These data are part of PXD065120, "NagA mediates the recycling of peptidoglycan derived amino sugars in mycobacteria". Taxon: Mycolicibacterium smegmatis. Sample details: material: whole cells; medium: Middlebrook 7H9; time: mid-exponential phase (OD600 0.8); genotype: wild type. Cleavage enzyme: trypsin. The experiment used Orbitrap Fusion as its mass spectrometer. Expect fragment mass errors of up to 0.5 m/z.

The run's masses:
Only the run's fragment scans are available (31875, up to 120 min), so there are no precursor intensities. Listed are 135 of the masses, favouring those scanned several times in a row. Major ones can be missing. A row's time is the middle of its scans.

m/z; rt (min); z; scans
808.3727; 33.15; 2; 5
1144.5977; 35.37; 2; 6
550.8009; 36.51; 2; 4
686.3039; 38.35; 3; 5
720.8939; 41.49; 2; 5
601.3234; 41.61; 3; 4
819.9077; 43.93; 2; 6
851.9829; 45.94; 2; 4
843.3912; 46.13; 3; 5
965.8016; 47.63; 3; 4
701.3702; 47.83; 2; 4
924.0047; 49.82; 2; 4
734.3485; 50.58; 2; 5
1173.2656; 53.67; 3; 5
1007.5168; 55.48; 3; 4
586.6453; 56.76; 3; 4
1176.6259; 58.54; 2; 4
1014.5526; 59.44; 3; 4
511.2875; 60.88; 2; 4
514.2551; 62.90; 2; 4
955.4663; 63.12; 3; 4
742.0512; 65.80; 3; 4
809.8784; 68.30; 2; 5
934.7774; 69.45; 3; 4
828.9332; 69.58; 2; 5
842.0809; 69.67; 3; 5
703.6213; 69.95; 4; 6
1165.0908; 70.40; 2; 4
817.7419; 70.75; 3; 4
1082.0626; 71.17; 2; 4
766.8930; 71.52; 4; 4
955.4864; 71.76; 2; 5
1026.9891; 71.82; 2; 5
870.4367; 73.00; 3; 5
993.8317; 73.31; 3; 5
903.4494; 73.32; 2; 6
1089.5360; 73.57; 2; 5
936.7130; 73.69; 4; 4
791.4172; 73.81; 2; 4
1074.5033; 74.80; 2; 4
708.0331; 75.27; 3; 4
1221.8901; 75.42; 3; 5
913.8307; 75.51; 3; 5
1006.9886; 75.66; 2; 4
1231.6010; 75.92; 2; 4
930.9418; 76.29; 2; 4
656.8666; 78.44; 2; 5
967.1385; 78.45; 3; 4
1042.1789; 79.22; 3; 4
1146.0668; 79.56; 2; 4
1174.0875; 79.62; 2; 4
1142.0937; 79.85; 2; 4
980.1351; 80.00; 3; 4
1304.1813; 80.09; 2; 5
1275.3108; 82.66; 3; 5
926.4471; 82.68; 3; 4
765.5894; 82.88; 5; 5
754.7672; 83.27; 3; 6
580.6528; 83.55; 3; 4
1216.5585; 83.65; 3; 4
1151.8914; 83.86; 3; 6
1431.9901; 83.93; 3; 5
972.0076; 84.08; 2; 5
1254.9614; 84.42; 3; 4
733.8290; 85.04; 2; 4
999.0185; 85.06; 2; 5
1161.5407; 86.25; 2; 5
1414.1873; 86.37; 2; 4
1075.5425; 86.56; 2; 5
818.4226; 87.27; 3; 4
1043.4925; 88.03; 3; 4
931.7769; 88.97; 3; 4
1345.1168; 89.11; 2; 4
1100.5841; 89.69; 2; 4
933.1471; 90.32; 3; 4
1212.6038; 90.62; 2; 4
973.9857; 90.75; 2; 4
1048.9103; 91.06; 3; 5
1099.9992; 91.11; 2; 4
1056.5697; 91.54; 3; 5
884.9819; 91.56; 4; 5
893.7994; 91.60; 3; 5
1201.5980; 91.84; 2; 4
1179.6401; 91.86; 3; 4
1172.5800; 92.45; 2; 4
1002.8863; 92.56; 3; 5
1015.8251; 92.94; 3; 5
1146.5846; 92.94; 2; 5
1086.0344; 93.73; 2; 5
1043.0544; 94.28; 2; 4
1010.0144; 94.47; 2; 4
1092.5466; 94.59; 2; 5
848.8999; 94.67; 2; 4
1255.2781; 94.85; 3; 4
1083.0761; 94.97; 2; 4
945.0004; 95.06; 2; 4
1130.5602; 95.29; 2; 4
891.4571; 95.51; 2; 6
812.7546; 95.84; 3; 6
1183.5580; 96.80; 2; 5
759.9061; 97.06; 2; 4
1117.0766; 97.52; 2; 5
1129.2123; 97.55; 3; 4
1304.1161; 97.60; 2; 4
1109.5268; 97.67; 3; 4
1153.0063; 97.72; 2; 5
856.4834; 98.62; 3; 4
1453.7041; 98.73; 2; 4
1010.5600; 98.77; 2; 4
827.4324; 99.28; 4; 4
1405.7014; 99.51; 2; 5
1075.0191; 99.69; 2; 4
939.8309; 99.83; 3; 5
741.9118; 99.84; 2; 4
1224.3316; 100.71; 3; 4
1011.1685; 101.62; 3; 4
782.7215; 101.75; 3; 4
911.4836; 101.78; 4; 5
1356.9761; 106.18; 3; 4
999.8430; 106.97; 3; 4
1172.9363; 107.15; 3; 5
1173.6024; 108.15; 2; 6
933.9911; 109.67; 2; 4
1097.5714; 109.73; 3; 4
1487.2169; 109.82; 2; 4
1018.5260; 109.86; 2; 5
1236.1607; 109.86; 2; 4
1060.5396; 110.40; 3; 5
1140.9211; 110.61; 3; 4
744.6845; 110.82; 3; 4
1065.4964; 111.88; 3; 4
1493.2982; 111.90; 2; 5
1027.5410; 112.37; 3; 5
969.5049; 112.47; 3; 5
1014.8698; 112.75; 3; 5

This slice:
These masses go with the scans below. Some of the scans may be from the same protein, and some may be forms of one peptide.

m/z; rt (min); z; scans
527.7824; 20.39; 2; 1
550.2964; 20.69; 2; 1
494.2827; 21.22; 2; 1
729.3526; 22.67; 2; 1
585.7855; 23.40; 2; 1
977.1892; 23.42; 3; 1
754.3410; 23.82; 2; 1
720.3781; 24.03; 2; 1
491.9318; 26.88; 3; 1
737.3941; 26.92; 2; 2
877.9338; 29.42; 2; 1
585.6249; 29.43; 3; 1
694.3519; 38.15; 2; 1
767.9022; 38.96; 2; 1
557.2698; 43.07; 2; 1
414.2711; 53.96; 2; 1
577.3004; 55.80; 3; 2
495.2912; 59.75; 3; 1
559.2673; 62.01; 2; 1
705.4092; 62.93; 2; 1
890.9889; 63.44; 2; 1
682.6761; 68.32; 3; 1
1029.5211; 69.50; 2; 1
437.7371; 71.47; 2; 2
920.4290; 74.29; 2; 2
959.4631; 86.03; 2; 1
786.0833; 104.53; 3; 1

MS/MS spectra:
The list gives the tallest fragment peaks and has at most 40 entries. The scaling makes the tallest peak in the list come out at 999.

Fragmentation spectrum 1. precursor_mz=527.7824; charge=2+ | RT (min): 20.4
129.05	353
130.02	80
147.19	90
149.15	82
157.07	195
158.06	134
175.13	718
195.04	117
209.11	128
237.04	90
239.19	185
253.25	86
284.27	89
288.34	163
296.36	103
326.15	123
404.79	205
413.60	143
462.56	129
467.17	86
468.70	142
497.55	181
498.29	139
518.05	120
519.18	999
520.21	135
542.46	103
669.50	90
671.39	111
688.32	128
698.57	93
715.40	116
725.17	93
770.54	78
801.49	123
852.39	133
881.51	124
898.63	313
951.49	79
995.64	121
Marked peaks:
175.13 → y1
801.49 → y7
898.63 → y8
157.07 → y1-H2O
881.51 → y8-NH3
129.05 → a1
519.18 → precursor-H2O²⁺
Proposed sequence: RPGSMLTHR
Match confidence: 0.99

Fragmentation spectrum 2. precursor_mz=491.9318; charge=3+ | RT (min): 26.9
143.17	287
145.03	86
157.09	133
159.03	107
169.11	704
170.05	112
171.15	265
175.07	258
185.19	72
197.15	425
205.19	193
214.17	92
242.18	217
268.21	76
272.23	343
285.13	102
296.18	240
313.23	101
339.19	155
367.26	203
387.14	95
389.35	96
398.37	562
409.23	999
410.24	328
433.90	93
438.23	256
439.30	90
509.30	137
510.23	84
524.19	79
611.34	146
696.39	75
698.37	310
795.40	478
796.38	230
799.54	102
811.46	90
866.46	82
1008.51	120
Marked peaks:
175.07 → y1
409.23 → y3
205.19 → y3²⁺
524.19 → y4
611.34 → y5
698.37 → y6
795.40 → y7
398.37 → y7²⁺
866.46 → y8
433.90 → y8²⁺
313.23 → y9³⁺
1008.51 → y10
171.15 → b2
268.21 → b3
367.26 → b4
143.17 → a2
157.09 → y1-H2O or y2²⁺
410.24 → y3 13C
796.38 → y7 13C
Proposed sequence: VAPVVAAAPSSDPHR
Match confidence: 0.99

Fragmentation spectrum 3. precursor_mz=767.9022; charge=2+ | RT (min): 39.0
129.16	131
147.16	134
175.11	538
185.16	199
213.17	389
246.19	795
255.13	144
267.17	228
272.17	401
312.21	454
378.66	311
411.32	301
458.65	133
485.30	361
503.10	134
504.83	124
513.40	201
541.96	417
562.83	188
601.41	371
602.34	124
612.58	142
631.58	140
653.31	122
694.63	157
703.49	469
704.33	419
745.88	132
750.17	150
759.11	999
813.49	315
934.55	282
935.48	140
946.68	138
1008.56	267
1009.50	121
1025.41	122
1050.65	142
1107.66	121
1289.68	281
Marked peaks:
175.11 → y1
246.19 → y2
601.41 → y5
813.49 → y7
541.96 → y9²⁺
703.49 → y12²⁺
267.17 → b2
934.55 → b8
1289.68 → b11
694.63 → y12-H2O²⁺
759.11 → precursor-H2O²⁺
602.34 → y5 13C
935.48 → b8 13C
Proposed sequence: EHADRIPDIIEAR
Match confidence: 0.99

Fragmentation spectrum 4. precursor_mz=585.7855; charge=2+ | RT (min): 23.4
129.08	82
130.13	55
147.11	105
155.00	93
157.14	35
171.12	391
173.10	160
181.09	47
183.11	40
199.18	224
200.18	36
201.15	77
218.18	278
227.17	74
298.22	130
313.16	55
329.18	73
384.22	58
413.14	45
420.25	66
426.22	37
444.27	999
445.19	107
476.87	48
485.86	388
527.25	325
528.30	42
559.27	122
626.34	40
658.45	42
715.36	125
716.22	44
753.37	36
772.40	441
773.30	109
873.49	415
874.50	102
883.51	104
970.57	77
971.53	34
Marked peaks:
147.11 → y1
218.18 → y2
444.27 → y4
559.27 → y5
658.45 → y6
715.36 → y7
772.40 → y8
873.49 → y9
970.57 → y10
485.86 → y10²⁺
298.22 → b3
129.08 → y1-H2O
329.18 → y3-H2O
426.22 → y4-H2O
476.87 → y10-H2O²⁺
183.11 → b2-H2O
173.10 → a2
445.19 → y4 13C
716.22 → y7 13C
773.30 → y8 13C
874.50 → y9 13C
971.53 → y10 13C
Proposed sequence: EAPTGGVDPEAK
Match confidence: 0.99

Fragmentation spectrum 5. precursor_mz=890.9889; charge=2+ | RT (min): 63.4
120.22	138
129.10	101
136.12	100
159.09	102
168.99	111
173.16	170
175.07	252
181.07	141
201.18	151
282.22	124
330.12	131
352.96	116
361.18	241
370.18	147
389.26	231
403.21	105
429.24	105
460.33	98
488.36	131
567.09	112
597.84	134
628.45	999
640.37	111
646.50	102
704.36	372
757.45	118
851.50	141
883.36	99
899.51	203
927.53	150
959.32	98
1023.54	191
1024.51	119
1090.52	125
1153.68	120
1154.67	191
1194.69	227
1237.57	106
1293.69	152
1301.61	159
Marked peaks:
175.07 → y1
628.45 → y6
899.51 → y9
1194.69 → y12
597.84 → y12²⁺
1293.69 → y13
129.10 → b2
389.26 → b4
488.36 → b5
1153.68 → b12
361.18 → a4
460.33 → a5
120.22 → Imm-F
Proposed sequence: AGFIVVTGHGVDPTLAAR
Match confidence: 0.90

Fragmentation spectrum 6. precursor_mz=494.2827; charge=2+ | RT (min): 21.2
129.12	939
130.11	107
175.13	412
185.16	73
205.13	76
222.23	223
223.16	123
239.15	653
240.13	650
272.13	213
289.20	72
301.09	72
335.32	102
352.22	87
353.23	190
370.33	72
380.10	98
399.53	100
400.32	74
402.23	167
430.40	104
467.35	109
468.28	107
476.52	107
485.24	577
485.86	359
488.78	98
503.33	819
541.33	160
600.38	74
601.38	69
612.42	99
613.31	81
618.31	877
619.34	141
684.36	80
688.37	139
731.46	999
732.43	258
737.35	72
Marked peaks:
175.13 → y1
289.20 → y2
402.23 → y3
503.33 → y4
618.31 → y5
731.46 → y6
430.40 → y7²⁺
370.33 → b3
272.13 → y2-NH3
600.38 → y5-H2O
239.15 → b2-H2O
352.22 → b3-H2O
353.23 → b3-NH3
467.35 → b4-H2O
619.34 → y5 13C
732.43 → y6 13C
Proposed sequence: QKIDTLNR
Match confidence: 0.99

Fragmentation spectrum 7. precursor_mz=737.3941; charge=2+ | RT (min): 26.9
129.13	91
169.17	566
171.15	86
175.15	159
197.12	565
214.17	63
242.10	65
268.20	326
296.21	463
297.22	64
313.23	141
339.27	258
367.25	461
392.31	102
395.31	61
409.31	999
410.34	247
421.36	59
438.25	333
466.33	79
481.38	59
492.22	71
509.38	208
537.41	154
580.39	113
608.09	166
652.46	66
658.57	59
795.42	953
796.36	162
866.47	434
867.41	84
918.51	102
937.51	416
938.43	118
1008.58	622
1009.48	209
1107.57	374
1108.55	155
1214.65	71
Same neutral mass as scan 2, at another charge and at about the same time. Recurring here: that scan's b2, b3, b4, y1, y3, y7, y8 and y10.
Marked peaks:
175.15 → y1
409.31 → y3
795.42 → y7
866.47 → y8
937.51 → y9
1008.58 → y10
1107.57 → y11
652.46 → y13²⁺
171.15 → b2
268.20 → b3
367.25 → b4
466.33 → b5
537.41 → b6
392.31 → y3-NH3
339.27 → a4
438.25 → a5
509.38 → a6
580.39 → a7
410.34 → y3 13C
796.36 → y7 13C
867.41 → y8 13C
938.43 → y9 13C
1009.48 → y10 13C
1108.55 → y11 13C
Proposed sequence: VAPVVAAAPSSDPHR
Match confidence: 0.99

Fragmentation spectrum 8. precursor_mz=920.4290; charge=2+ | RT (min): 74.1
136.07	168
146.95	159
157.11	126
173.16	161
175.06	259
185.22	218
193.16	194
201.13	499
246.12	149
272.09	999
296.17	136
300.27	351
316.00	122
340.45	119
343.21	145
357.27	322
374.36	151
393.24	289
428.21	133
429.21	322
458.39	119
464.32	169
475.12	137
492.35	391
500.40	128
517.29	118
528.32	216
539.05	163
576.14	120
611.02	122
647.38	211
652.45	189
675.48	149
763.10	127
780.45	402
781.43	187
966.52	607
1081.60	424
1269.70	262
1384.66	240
Marked peaks:
175.06 → y1
393.24 → y3
464.32 → y4
652.45 → y6
780.45 → y8
966.52 → y9
1081.60 → y10
1269.70 → y12
1384.66 → y13
201.13 → b2
272.09 → b3
157.11 → y1-H2O
173.16 → a2
357.27 → a4
428.21 → a5
781.43 → y8 13C
Proposed sequence: AEALADSTDWGATSAAFR
Match confidence: 0.99

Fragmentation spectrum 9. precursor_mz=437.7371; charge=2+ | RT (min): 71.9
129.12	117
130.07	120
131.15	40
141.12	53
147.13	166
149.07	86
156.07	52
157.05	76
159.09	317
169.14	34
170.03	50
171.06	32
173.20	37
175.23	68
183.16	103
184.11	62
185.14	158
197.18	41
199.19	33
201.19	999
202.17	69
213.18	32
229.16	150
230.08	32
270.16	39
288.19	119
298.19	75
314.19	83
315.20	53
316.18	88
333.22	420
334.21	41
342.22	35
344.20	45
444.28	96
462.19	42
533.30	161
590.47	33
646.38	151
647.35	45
Marked peaks:
147.13 → y1
333.22 → y2
462.19 → y3
533.30 → y4
646.38 → y5
229.16 → b2
342.22 → b3
129.12 → y1-H2O
130.07 → y1-NH3
316.18 → y2-NH3
444.28 → y3-H2O
201.19 → a2
314.19 → a3
159.09 → Imm-W
647.35 → y5 13C
Proposed sequence: DLLAEWK
Match confidence: 0.99

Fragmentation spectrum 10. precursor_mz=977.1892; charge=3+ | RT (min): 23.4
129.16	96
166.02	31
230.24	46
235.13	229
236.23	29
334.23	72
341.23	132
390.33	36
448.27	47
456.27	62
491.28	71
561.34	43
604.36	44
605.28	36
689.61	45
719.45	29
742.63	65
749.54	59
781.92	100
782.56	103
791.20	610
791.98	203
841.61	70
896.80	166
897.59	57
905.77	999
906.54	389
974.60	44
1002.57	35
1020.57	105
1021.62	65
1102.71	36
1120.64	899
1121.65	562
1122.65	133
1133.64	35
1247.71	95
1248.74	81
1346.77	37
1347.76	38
Marked peaks:
491.28 → y5
604.36 → y6
974.60 → y10
719.45 → y15²⁺
341.23 → b3
235.13 → b5²⁺
782.56 → b16²⁺
1247.71 → y13-H2O
1248.74 → y13-H2O 13C
Proposed sequence: KVIAGDVLAAFAQAHATPPPDPTGIASSAR
Match confidence: 0.60

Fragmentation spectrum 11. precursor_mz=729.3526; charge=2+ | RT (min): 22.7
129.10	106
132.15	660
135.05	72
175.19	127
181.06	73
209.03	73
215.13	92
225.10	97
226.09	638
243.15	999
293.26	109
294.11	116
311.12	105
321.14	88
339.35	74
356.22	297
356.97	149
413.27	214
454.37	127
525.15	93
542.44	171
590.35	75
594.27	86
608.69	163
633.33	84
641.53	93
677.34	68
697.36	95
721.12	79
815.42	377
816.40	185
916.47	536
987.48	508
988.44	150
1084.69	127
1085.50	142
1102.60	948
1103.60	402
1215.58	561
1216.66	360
Marked peaks:
175.19 → y1
413.27 → y3
641.53 → y5
815.42 → y7
916.47 → y8
987.48 → y9
1102.60 → y10
1215.58 → y11
608.69 → y11²⁺
243.15 → b2
356.22 → b3
1085.50 → y10-NH3
225.10 → b2-H2O
226.09 → b2-NH3
339.35 → b3-NH3
454.37 → b4-NH3
215.13 → a2
525.15 → b5-NH3 or y4-NH3
542.44 → y4 or b5
721.12 → precursor-NH3²⁺
816.40 → y7 13C
988.44 → y9 13C
1103.60 → y10 13C
1216.66 → y11 13C
Proposed sequence: NQIDATSSVEHTR
Match confidence: 0.99

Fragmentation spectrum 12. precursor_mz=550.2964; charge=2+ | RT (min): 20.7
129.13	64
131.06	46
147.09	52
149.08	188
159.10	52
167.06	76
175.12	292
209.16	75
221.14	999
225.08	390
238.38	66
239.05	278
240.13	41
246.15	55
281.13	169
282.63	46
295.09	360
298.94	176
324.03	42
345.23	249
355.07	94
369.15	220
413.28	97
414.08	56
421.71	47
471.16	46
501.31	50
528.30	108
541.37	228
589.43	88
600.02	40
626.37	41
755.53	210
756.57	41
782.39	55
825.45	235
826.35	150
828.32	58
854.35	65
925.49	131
Marked peaks:
175.12 → y1
246.15 → y2
345.23 → y3
589.43 → y5
295.09 → y5²⁺
421.71 → y7²⁺
159.10 → b2
355.07 → b4
755.53 → b7
854.35 → b8
925.49 → b9
825.45 → y7-NH3
131.06 → a2
541.37 → precursor-H2O²⁺
756.57 → b7 13C
826.35 → y7-NH3 13C
Proposed sequence: GTVPREDVAR
Match confidence: 0.99

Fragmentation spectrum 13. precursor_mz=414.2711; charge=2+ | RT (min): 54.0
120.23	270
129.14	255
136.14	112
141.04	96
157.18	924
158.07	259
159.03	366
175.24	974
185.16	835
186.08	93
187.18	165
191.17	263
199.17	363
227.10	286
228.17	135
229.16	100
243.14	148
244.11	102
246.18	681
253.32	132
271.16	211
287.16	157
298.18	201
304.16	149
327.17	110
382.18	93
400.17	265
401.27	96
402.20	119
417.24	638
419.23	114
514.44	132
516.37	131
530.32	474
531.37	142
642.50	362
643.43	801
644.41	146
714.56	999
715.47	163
Marked peaks:
175.24 → y1
304.16 → y2
417.24 → y3
530.32 → y4
643.43 → y5
714.56 → y6
185.16 → b2
298.18 → b3
287.16 → y2-NH3
157.18 → a2
531.37 → y4 13C
644.41 → y5 13C
715.47 → y6 13C
Proposed sequence: IALILER
Match confidence: 0.99

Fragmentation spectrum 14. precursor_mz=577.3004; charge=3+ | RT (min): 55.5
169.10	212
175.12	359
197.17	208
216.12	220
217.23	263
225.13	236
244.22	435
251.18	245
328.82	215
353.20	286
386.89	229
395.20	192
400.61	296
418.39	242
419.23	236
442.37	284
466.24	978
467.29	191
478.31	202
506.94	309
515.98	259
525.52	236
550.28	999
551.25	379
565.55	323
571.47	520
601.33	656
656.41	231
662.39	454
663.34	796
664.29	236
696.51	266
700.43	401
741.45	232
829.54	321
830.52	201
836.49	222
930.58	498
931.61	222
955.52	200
Marked peaks:
175.12 → y1
601.33 → y5
700.43 → y6
829.54 → y7
930.58 → y8
466.24 → y8²⁺
550.28 → b4
663.34 → b5
515.98 → b8²⁺
565.55 → b9²⁺
442.37 → b7-H2O²⁺
506.94 → b8-H2O²⁺
525.52 → y13³⁺ or y9-H2O²⁺
571.47 → precursor-H2O³⁺
551.25 → b4 13C
664.29 → b5 13C
830.52 → y7 13C
931.61 → y8 13C
Proposed sequence: RYDDLHTEVALLER
Match confidence: 0.99

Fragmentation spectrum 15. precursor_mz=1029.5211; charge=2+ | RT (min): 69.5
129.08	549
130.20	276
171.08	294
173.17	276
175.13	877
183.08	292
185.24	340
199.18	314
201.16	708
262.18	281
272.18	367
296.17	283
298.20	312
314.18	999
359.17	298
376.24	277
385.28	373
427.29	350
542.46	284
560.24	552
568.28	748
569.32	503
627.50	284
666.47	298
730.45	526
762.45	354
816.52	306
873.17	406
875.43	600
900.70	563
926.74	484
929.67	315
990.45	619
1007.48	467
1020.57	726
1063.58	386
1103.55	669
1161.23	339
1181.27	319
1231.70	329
Marked peaks:
175.13 → y1
560.24 → y5
762.45 → y7
875.43 → y8
990.45 → y9
1103.55 → y10
1231.70 → y11
816.52 → y15²⁺
873.17 → y16²⁺
929.67 → y17²⁺
201.16 → b2
314.18 → b3
427.29 → b4
627.50 → b6
183.08 → b2-H2O
296.17 → b3-H2O
173.17 → a2
1020.57 → precursor-H2O²⁺
Proposed sequence: EALLAEAEKIDLSDNEAAR
Match confidence: 0.99

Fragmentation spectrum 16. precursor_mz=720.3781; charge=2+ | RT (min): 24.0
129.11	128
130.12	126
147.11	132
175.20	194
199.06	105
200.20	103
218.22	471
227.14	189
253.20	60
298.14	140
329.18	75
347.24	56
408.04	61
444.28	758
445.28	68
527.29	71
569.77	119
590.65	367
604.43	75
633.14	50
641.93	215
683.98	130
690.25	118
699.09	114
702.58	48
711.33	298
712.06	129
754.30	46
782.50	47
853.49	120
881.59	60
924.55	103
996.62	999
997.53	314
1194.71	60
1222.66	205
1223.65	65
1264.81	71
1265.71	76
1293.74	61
Compared with scan 4, this peptide measures about 269.19 Da heavier. Recurring here: that scan's y1, y2 and y4.
Marked peaks:
147.11 → y1
218.22 → y2
347.24 → y3
444.28 → y4
782.50 → b8
881.59 → b9
996.62 → b10
1222.66 → b12
1293.74 → b13
129.11 → y1-H2O
329.18 → y3-H2O
253.20 → b2-NH3
853.49 → a9
1194.71 → a12
1265.71 → a13
711.33 → precursor-H2O²⁺
445.28 → y4 13C
997.53 → b10 13C
1223.65 → b12 13C
Proposed sequence: IREAPTGGVDPEAK
Match confidence: 0.90

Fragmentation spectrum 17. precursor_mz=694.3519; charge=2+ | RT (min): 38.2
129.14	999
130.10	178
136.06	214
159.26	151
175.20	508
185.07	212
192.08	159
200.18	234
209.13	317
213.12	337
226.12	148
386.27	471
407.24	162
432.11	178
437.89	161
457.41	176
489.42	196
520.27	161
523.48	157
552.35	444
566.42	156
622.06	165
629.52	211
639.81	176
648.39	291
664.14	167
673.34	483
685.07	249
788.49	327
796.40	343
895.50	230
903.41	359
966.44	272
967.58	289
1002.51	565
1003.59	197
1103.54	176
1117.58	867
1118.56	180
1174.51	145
Marked peaks:
175.20 → y1
489.42 → y3
673.34 → y5
788.49 → y6
903.41 → y7
1002.51 → y8
1117.58 → y9
386.27 → b4
457.41 → a5
159.26 → Imm-W
1003.59 → y8 13C
1118.56 → y9 13C
Proposed sequence: AAKDVDDALWQR
Match confidence: 0.99

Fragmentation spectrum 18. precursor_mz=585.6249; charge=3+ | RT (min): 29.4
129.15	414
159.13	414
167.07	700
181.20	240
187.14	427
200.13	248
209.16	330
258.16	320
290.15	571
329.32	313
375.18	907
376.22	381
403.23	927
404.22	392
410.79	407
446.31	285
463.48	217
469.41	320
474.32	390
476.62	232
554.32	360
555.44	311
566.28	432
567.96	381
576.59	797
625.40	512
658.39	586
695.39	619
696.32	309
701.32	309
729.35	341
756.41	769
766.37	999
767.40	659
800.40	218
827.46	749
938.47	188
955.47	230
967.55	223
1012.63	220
Marked peaks:
554.32 → y4
625.40 → y5
756.41 → y6
827.46 → y7
955.47 → y8
129.15 → b2²⁺
658.39 → b6
729.35 → b7
800.40 → b8
938.47 → y8-NH3
Proposed sequence: KQDSQAAAQAMAEHIR
Match confidence: 0.99

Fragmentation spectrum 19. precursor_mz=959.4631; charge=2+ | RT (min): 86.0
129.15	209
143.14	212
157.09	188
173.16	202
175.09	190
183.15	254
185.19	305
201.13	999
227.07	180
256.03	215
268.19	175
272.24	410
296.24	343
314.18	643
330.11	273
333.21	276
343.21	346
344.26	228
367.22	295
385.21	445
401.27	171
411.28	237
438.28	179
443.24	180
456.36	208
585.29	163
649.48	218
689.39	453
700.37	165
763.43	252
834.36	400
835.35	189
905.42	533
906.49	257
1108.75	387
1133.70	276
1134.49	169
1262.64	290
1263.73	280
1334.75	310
Marked peaks:
333.21 → y2
649.48 → y5
763.43 → y6
834.36 → y7
905.42 → y8
1133.70 → y10
1262.64 → y11
201.13 → b2
314.18 → b3
385.21 → b4
456.36 → b5
585.29 → b6
129.15 → y1-H2O
443.24 → y3-H2O
183.15 → b2-H2O
296.24 → b3-H2O
367.22 → b4-H2O
438.28 → b5-H2O
173.16 → a2
835.35 → y7 13C
906.49 → y8 13C
1263.73 → y11 13C
Proposed sequence: EALAAEAEDIAANSTQWK
Match confidence: 0.99

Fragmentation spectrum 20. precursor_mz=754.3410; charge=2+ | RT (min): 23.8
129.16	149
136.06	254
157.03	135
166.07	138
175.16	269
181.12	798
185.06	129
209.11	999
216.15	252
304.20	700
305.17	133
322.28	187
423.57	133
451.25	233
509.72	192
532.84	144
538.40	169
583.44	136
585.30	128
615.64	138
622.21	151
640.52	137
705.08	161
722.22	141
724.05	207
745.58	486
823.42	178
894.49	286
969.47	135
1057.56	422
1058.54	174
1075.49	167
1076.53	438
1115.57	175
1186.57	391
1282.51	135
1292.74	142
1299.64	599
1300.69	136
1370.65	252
Marked peaks:
175.16 → y1
585.30 → y4
722.22 → y5
823.42 → y6
894.49 → y7
1057.56 → y8
1186.57 → y9
1299.64 → y10
1370.65 → y11
209.11 → b2
322.28 → b3
451.25 → b4
304.20 → b3-H2O
181.12 → a2
745.58 → precursor-H2O²⁺
136.06 → Imm-Y
1058.54 → y8 13C
1300.69 → y10 13C
Proposed sequence: HALEYATHSYC[Carbamidomethyl]R
Match confidence: 0.99

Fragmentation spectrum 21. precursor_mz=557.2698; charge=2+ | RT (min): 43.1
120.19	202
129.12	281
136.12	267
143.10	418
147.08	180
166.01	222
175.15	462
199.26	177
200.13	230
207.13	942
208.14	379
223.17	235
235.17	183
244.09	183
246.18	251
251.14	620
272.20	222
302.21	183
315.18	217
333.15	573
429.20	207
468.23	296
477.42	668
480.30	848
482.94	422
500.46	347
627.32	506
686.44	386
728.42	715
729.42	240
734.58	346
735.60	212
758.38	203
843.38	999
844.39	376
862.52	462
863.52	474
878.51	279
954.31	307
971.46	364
Marked peaks:
175.15 → y1
246.18 → y2
333.15 → y3
480.30 → y4
627.32 → y5
728.42 → y6
843.38 → y7
971.46 → y8
143.10 → b2
315.18 → y3-H2O
120.19 → Imm-F
729.42 → y6 13C
844.39 → y7 13C
Proposed sequence: AAQDTFFSAR
Match confidence: 0.99

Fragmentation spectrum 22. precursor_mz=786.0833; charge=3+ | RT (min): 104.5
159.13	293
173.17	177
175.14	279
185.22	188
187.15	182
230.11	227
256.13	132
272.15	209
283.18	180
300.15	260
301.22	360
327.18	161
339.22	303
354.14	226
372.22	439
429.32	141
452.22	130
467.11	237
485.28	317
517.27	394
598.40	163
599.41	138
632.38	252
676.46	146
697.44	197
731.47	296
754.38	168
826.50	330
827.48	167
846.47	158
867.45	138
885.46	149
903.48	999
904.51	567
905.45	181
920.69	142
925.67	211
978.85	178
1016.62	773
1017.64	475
Marked peaks:
175.14 → y1
517.27 → y5
632.38 → y6
731.47 → y7
846.47 → y8
903.48 → y9
452.22 → y9²⁺
1016.62 → y10
159.13 → b2
230.11 → b3
301.22 → b4
372.22 → b5
485.28 → b6
885.46 → b10
920.69 → b20²⁺
429.32 → y4-NH3
283.18 → b4-H2O
354.14 → b5-H2O
754.38 → b9-H2O
867.45 → b10-H2O
904.51 → y9 13C
1017.64 → y10 13C
Proposed sequence: SAAAALAESLPTASVLGDVDALSAR
Match confidence: 0.99

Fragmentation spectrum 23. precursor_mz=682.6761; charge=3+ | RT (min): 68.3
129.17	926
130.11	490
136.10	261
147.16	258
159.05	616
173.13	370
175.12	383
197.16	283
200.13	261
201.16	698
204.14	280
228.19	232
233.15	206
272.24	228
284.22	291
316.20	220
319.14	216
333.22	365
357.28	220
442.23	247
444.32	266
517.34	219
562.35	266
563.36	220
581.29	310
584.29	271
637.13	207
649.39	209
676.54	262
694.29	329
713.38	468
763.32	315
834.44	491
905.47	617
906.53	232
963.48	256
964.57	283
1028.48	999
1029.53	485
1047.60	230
Compared with scan 19, the neutral mass is about 128.09 Da heavier. The peaks in common include scan 19's y2, y5, y6, y7 and y8. Moved by the same mass: that scan's b3 to 442.23 (b4 here), b5 to 584.29 (b6 here), b6 to 713.38 (b7 here).
Marked peaks:
147.16 → y1
333.22 → y2
562.35 → y4
649.39 → y5
763.32 → y6
834.44 → y7
905.47 → y8
442.23 → b4
584.29 → b6
713.38 → b7
357.28 → b7²⁺
1028.48 → b10
129.17 → y1-H2O
316.20 → y2-NH3
444.32 → y3-NH3 or y8-H2O²⁺
159.05 → Imm-W
906.53 → y8 13C
1029.53 → b10 13C
Proposed sequence: KEALAAEAEDIAANSTQWK
Match confidence: 0.99

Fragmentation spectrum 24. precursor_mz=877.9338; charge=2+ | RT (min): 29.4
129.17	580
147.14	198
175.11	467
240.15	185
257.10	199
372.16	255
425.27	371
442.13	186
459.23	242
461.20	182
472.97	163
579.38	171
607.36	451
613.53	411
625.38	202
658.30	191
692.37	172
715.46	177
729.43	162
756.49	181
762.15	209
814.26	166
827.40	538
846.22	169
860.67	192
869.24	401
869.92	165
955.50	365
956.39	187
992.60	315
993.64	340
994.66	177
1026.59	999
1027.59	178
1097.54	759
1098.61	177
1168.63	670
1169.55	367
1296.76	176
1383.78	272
The same neutral mass as scan 18, in a different charge state and at about the same time. Shared peaks include scan 18's b6, b7, y5, y6, y7 and y8.
Marked peaks:
175.11 → y1
425.27 → y3
625.38 → y5
756.49 → y6
827.40 → y7
955.50 → y8
1026.59 → y9
1097.54 → y10
1168.63 → y11
1296.76 → y12
1383.78 → y13
692.37 → y13²⁺
257.10 → b2
372.16 → b3
459.23 → b4
658.30 → b6
729.43 → b7
607.36 → y5-H2O
240.15 → b2-NH3
442.13 → b4-NH3
869.24 → precursor-H2O²⁺
869.92 → precursor-NH3²⁺
956.39 → y8 13C
1027.59 → y9 13C
1098.61 → y10 13C
1169.55 → y11 13C
Proposed sequence: KQDSQAAAQAMAEHIR
Match confidence: 0.99

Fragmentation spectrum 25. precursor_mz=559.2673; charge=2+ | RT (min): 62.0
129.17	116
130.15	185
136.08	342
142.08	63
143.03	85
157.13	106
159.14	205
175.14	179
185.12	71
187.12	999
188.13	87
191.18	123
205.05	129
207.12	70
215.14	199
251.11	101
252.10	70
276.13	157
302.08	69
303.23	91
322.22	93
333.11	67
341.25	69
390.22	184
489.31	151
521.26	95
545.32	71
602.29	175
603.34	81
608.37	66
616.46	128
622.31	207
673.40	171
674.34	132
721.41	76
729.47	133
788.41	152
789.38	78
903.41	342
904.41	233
Compared with scan 17, this peptide measures about 270.17 Da lighter. Shared peaks include that scan's y1, y3, y5, y6 and y7.
Marked peaks:
175.14 → y1
303.23 → y2
489.31 → y3
602.29 → y4
673.40 → y5
788.41 → y6
903.41 → y7
215.14 → b2
157.13 → y1-H2O
187.12 → a2
302.08 → a3
159.14 → Imm-W
603.34 → y4 13C
789.38 → y6 13C
904.41 → y7 13C
Proposed sequence: DVDDALWQR
Match confidence: 0.99

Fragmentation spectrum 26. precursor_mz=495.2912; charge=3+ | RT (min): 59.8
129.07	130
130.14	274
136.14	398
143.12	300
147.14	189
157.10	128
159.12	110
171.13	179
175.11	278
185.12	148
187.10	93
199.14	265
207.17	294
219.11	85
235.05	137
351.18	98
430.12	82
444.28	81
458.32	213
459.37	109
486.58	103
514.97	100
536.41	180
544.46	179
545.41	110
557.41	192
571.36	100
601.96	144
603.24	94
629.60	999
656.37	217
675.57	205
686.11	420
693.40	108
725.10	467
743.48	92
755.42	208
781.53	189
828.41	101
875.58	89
Marked peaks:
175.11 → y1
557.41 → y5
656.37 → y6
743.48 → y7
430.12 → y8²⁺
536.41 → y10²⁺
629.60 → y12²⁺
686.11 → y13²⁺
828.41 → b8
157.10 → y1-H2O
199.14 → a2
458.32 → y4 or y9²⁺
Proposed sequence: LLADRGDSVVGLIR
Match confidence: 0.99

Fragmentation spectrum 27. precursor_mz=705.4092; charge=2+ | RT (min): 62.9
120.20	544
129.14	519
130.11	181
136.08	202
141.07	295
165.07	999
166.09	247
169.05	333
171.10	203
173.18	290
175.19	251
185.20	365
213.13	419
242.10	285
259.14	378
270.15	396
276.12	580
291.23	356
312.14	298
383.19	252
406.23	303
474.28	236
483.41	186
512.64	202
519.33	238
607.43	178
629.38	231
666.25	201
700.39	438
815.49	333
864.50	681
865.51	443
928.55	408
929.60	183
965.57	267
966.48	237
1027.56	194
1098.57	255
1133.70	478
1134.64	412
Marked peaks:
175.19 → y1
629.38 → y6
700.39 → y7
815.49 → y8
928.55 → y9
1027.56 → y10
1098.57 → y11
213.13 → b2
312.14 → b3
383.19 → b4
185.20 → a2
929.60 → y9 13C
Proposed sequence: VLVAVLDAPQTAGR
Match confidence: 0.99

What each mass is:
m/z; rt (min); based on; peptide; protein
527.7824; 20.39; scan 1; RPGSMLTHR; Metal-binding protein, possibly nucleic-acid binding protein (A0QV19)
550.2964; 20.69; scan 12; GTVPREDVAR; NAD dependent epimerase/dehydratase family protein (A0QWH2)
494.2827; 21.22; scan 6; QKIDTLNR; MSMEG_2111
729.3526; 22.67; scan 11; NQIDATSSVEHTR; MSMEG_2111
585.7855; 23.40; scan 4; EAPTGGVDPEAK; MSMEG_2731
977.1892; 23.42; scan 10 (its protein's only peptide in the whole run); KVIAGDVLAAFAQAHATPPPDPTGIASSAR (uncertain); Transcriptional regulator, MerR family protein (A0QTZ3), if the peptide is right (rests on one peptide)
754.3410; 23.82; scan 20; HALEYATHSYC[Carbamidomethyl]R; MSMEG_2111
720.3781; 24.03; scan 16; IREAPTGGVDPEAK; MSMEG_2731
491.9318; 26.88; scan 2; VAPVVAAAPSSDPHR; MSMEG_2731
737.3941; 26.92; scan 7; VAPVVAAAPSSDPHR; MSMEG_2731
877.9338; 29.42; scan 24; KQDSQAAAQAMAEHIR; GntR-family transcriptional regulator (I7FAK8)
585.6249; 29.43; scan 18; KQDSQAAAQAMAEHIR; GntR-family transcriptional regulator (I7FAK8)
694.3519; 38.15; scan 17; AAKDVDDALWQR; MSMEG_2731
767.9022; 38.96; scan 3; EHADRIPDIIEAR; GntR-family transcriptional regulator (I7FAK8)
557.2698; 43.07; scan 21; AAQDTFFSAR; MSMEG_2731
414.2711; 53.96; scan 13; IALILER; NAD dependent epimerase/dehydratase family protein (A0QWH2)
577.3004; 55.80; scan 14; RYDDLHTEVALLER; MSMEG_2731
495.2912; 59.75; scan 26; LLADRGDSVVGLIR; NAD dependent epimerase/dehydratase family protein (A0QWH2)
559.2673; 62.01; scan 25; DVDDALWQR; MSMEG_2731
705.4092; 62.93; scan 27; VLVAVLDAPQTAGR; NAD dependent epimerase/dehydratase family protein (A0QWH2)
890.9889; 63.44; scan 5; AGFIVVTGHGVDPTLAAR; 2OG-Fe(II) oxygenase (I7FI13)
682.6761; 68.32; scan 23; KEALAAEAEDIAANSTQWK; MSMEG_2731
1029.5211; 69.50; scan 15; EALLAEAEKIDLSDNEAAR; MSMEG_2731
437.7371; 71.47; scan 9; DLLAEWK; MSMEG_2731
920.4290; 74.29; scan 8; AEALADSTDWGATSAAFR; MSMEG_2731
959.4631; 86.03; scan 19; EALAAEAEDIAANSTQWK; MSMEG_2731
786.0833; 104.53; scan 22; SAAAALAESLPTASVLGDVDALSAR; MSMEG_2731

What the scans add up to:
- Scans 2, 4, 7, 8, 9, 14, 15, 16, 17, 19, 21, 22, 23 and 25: 13 peptides of Uncharacterized protein MSMEG_2731/MSMEI_2664 (MSMEG_2731, A0QVX6). These scans cover residues 44-58, 97-110, 124-148, 178-196, 263-287, 292-303, 306-315, 334-352 and 387-400 of its 454 residues.
- Scans 3, 18 and 24: 2 peptides of GntR-family transcriptional regulator (MSMEI_2120, I7FAK8). These scans cover residues 91-103 and 204-219 of its 230 residues.
- Scans 6, 11 and 20: 3 peptides of Secreted chorismate mutase (MSMEG_2111, A0QU81). These scans cover residues 87-99, 122-129 and 170-181 of its 181 residues.
- Scans 12, 13, 26 and 27: 4 peptides of NAD dependent epimerase/dehydratase family protein (MSMEG_2941, A0QWH2). These scans cover residues 12-32 and 177-200 of its 216 residues.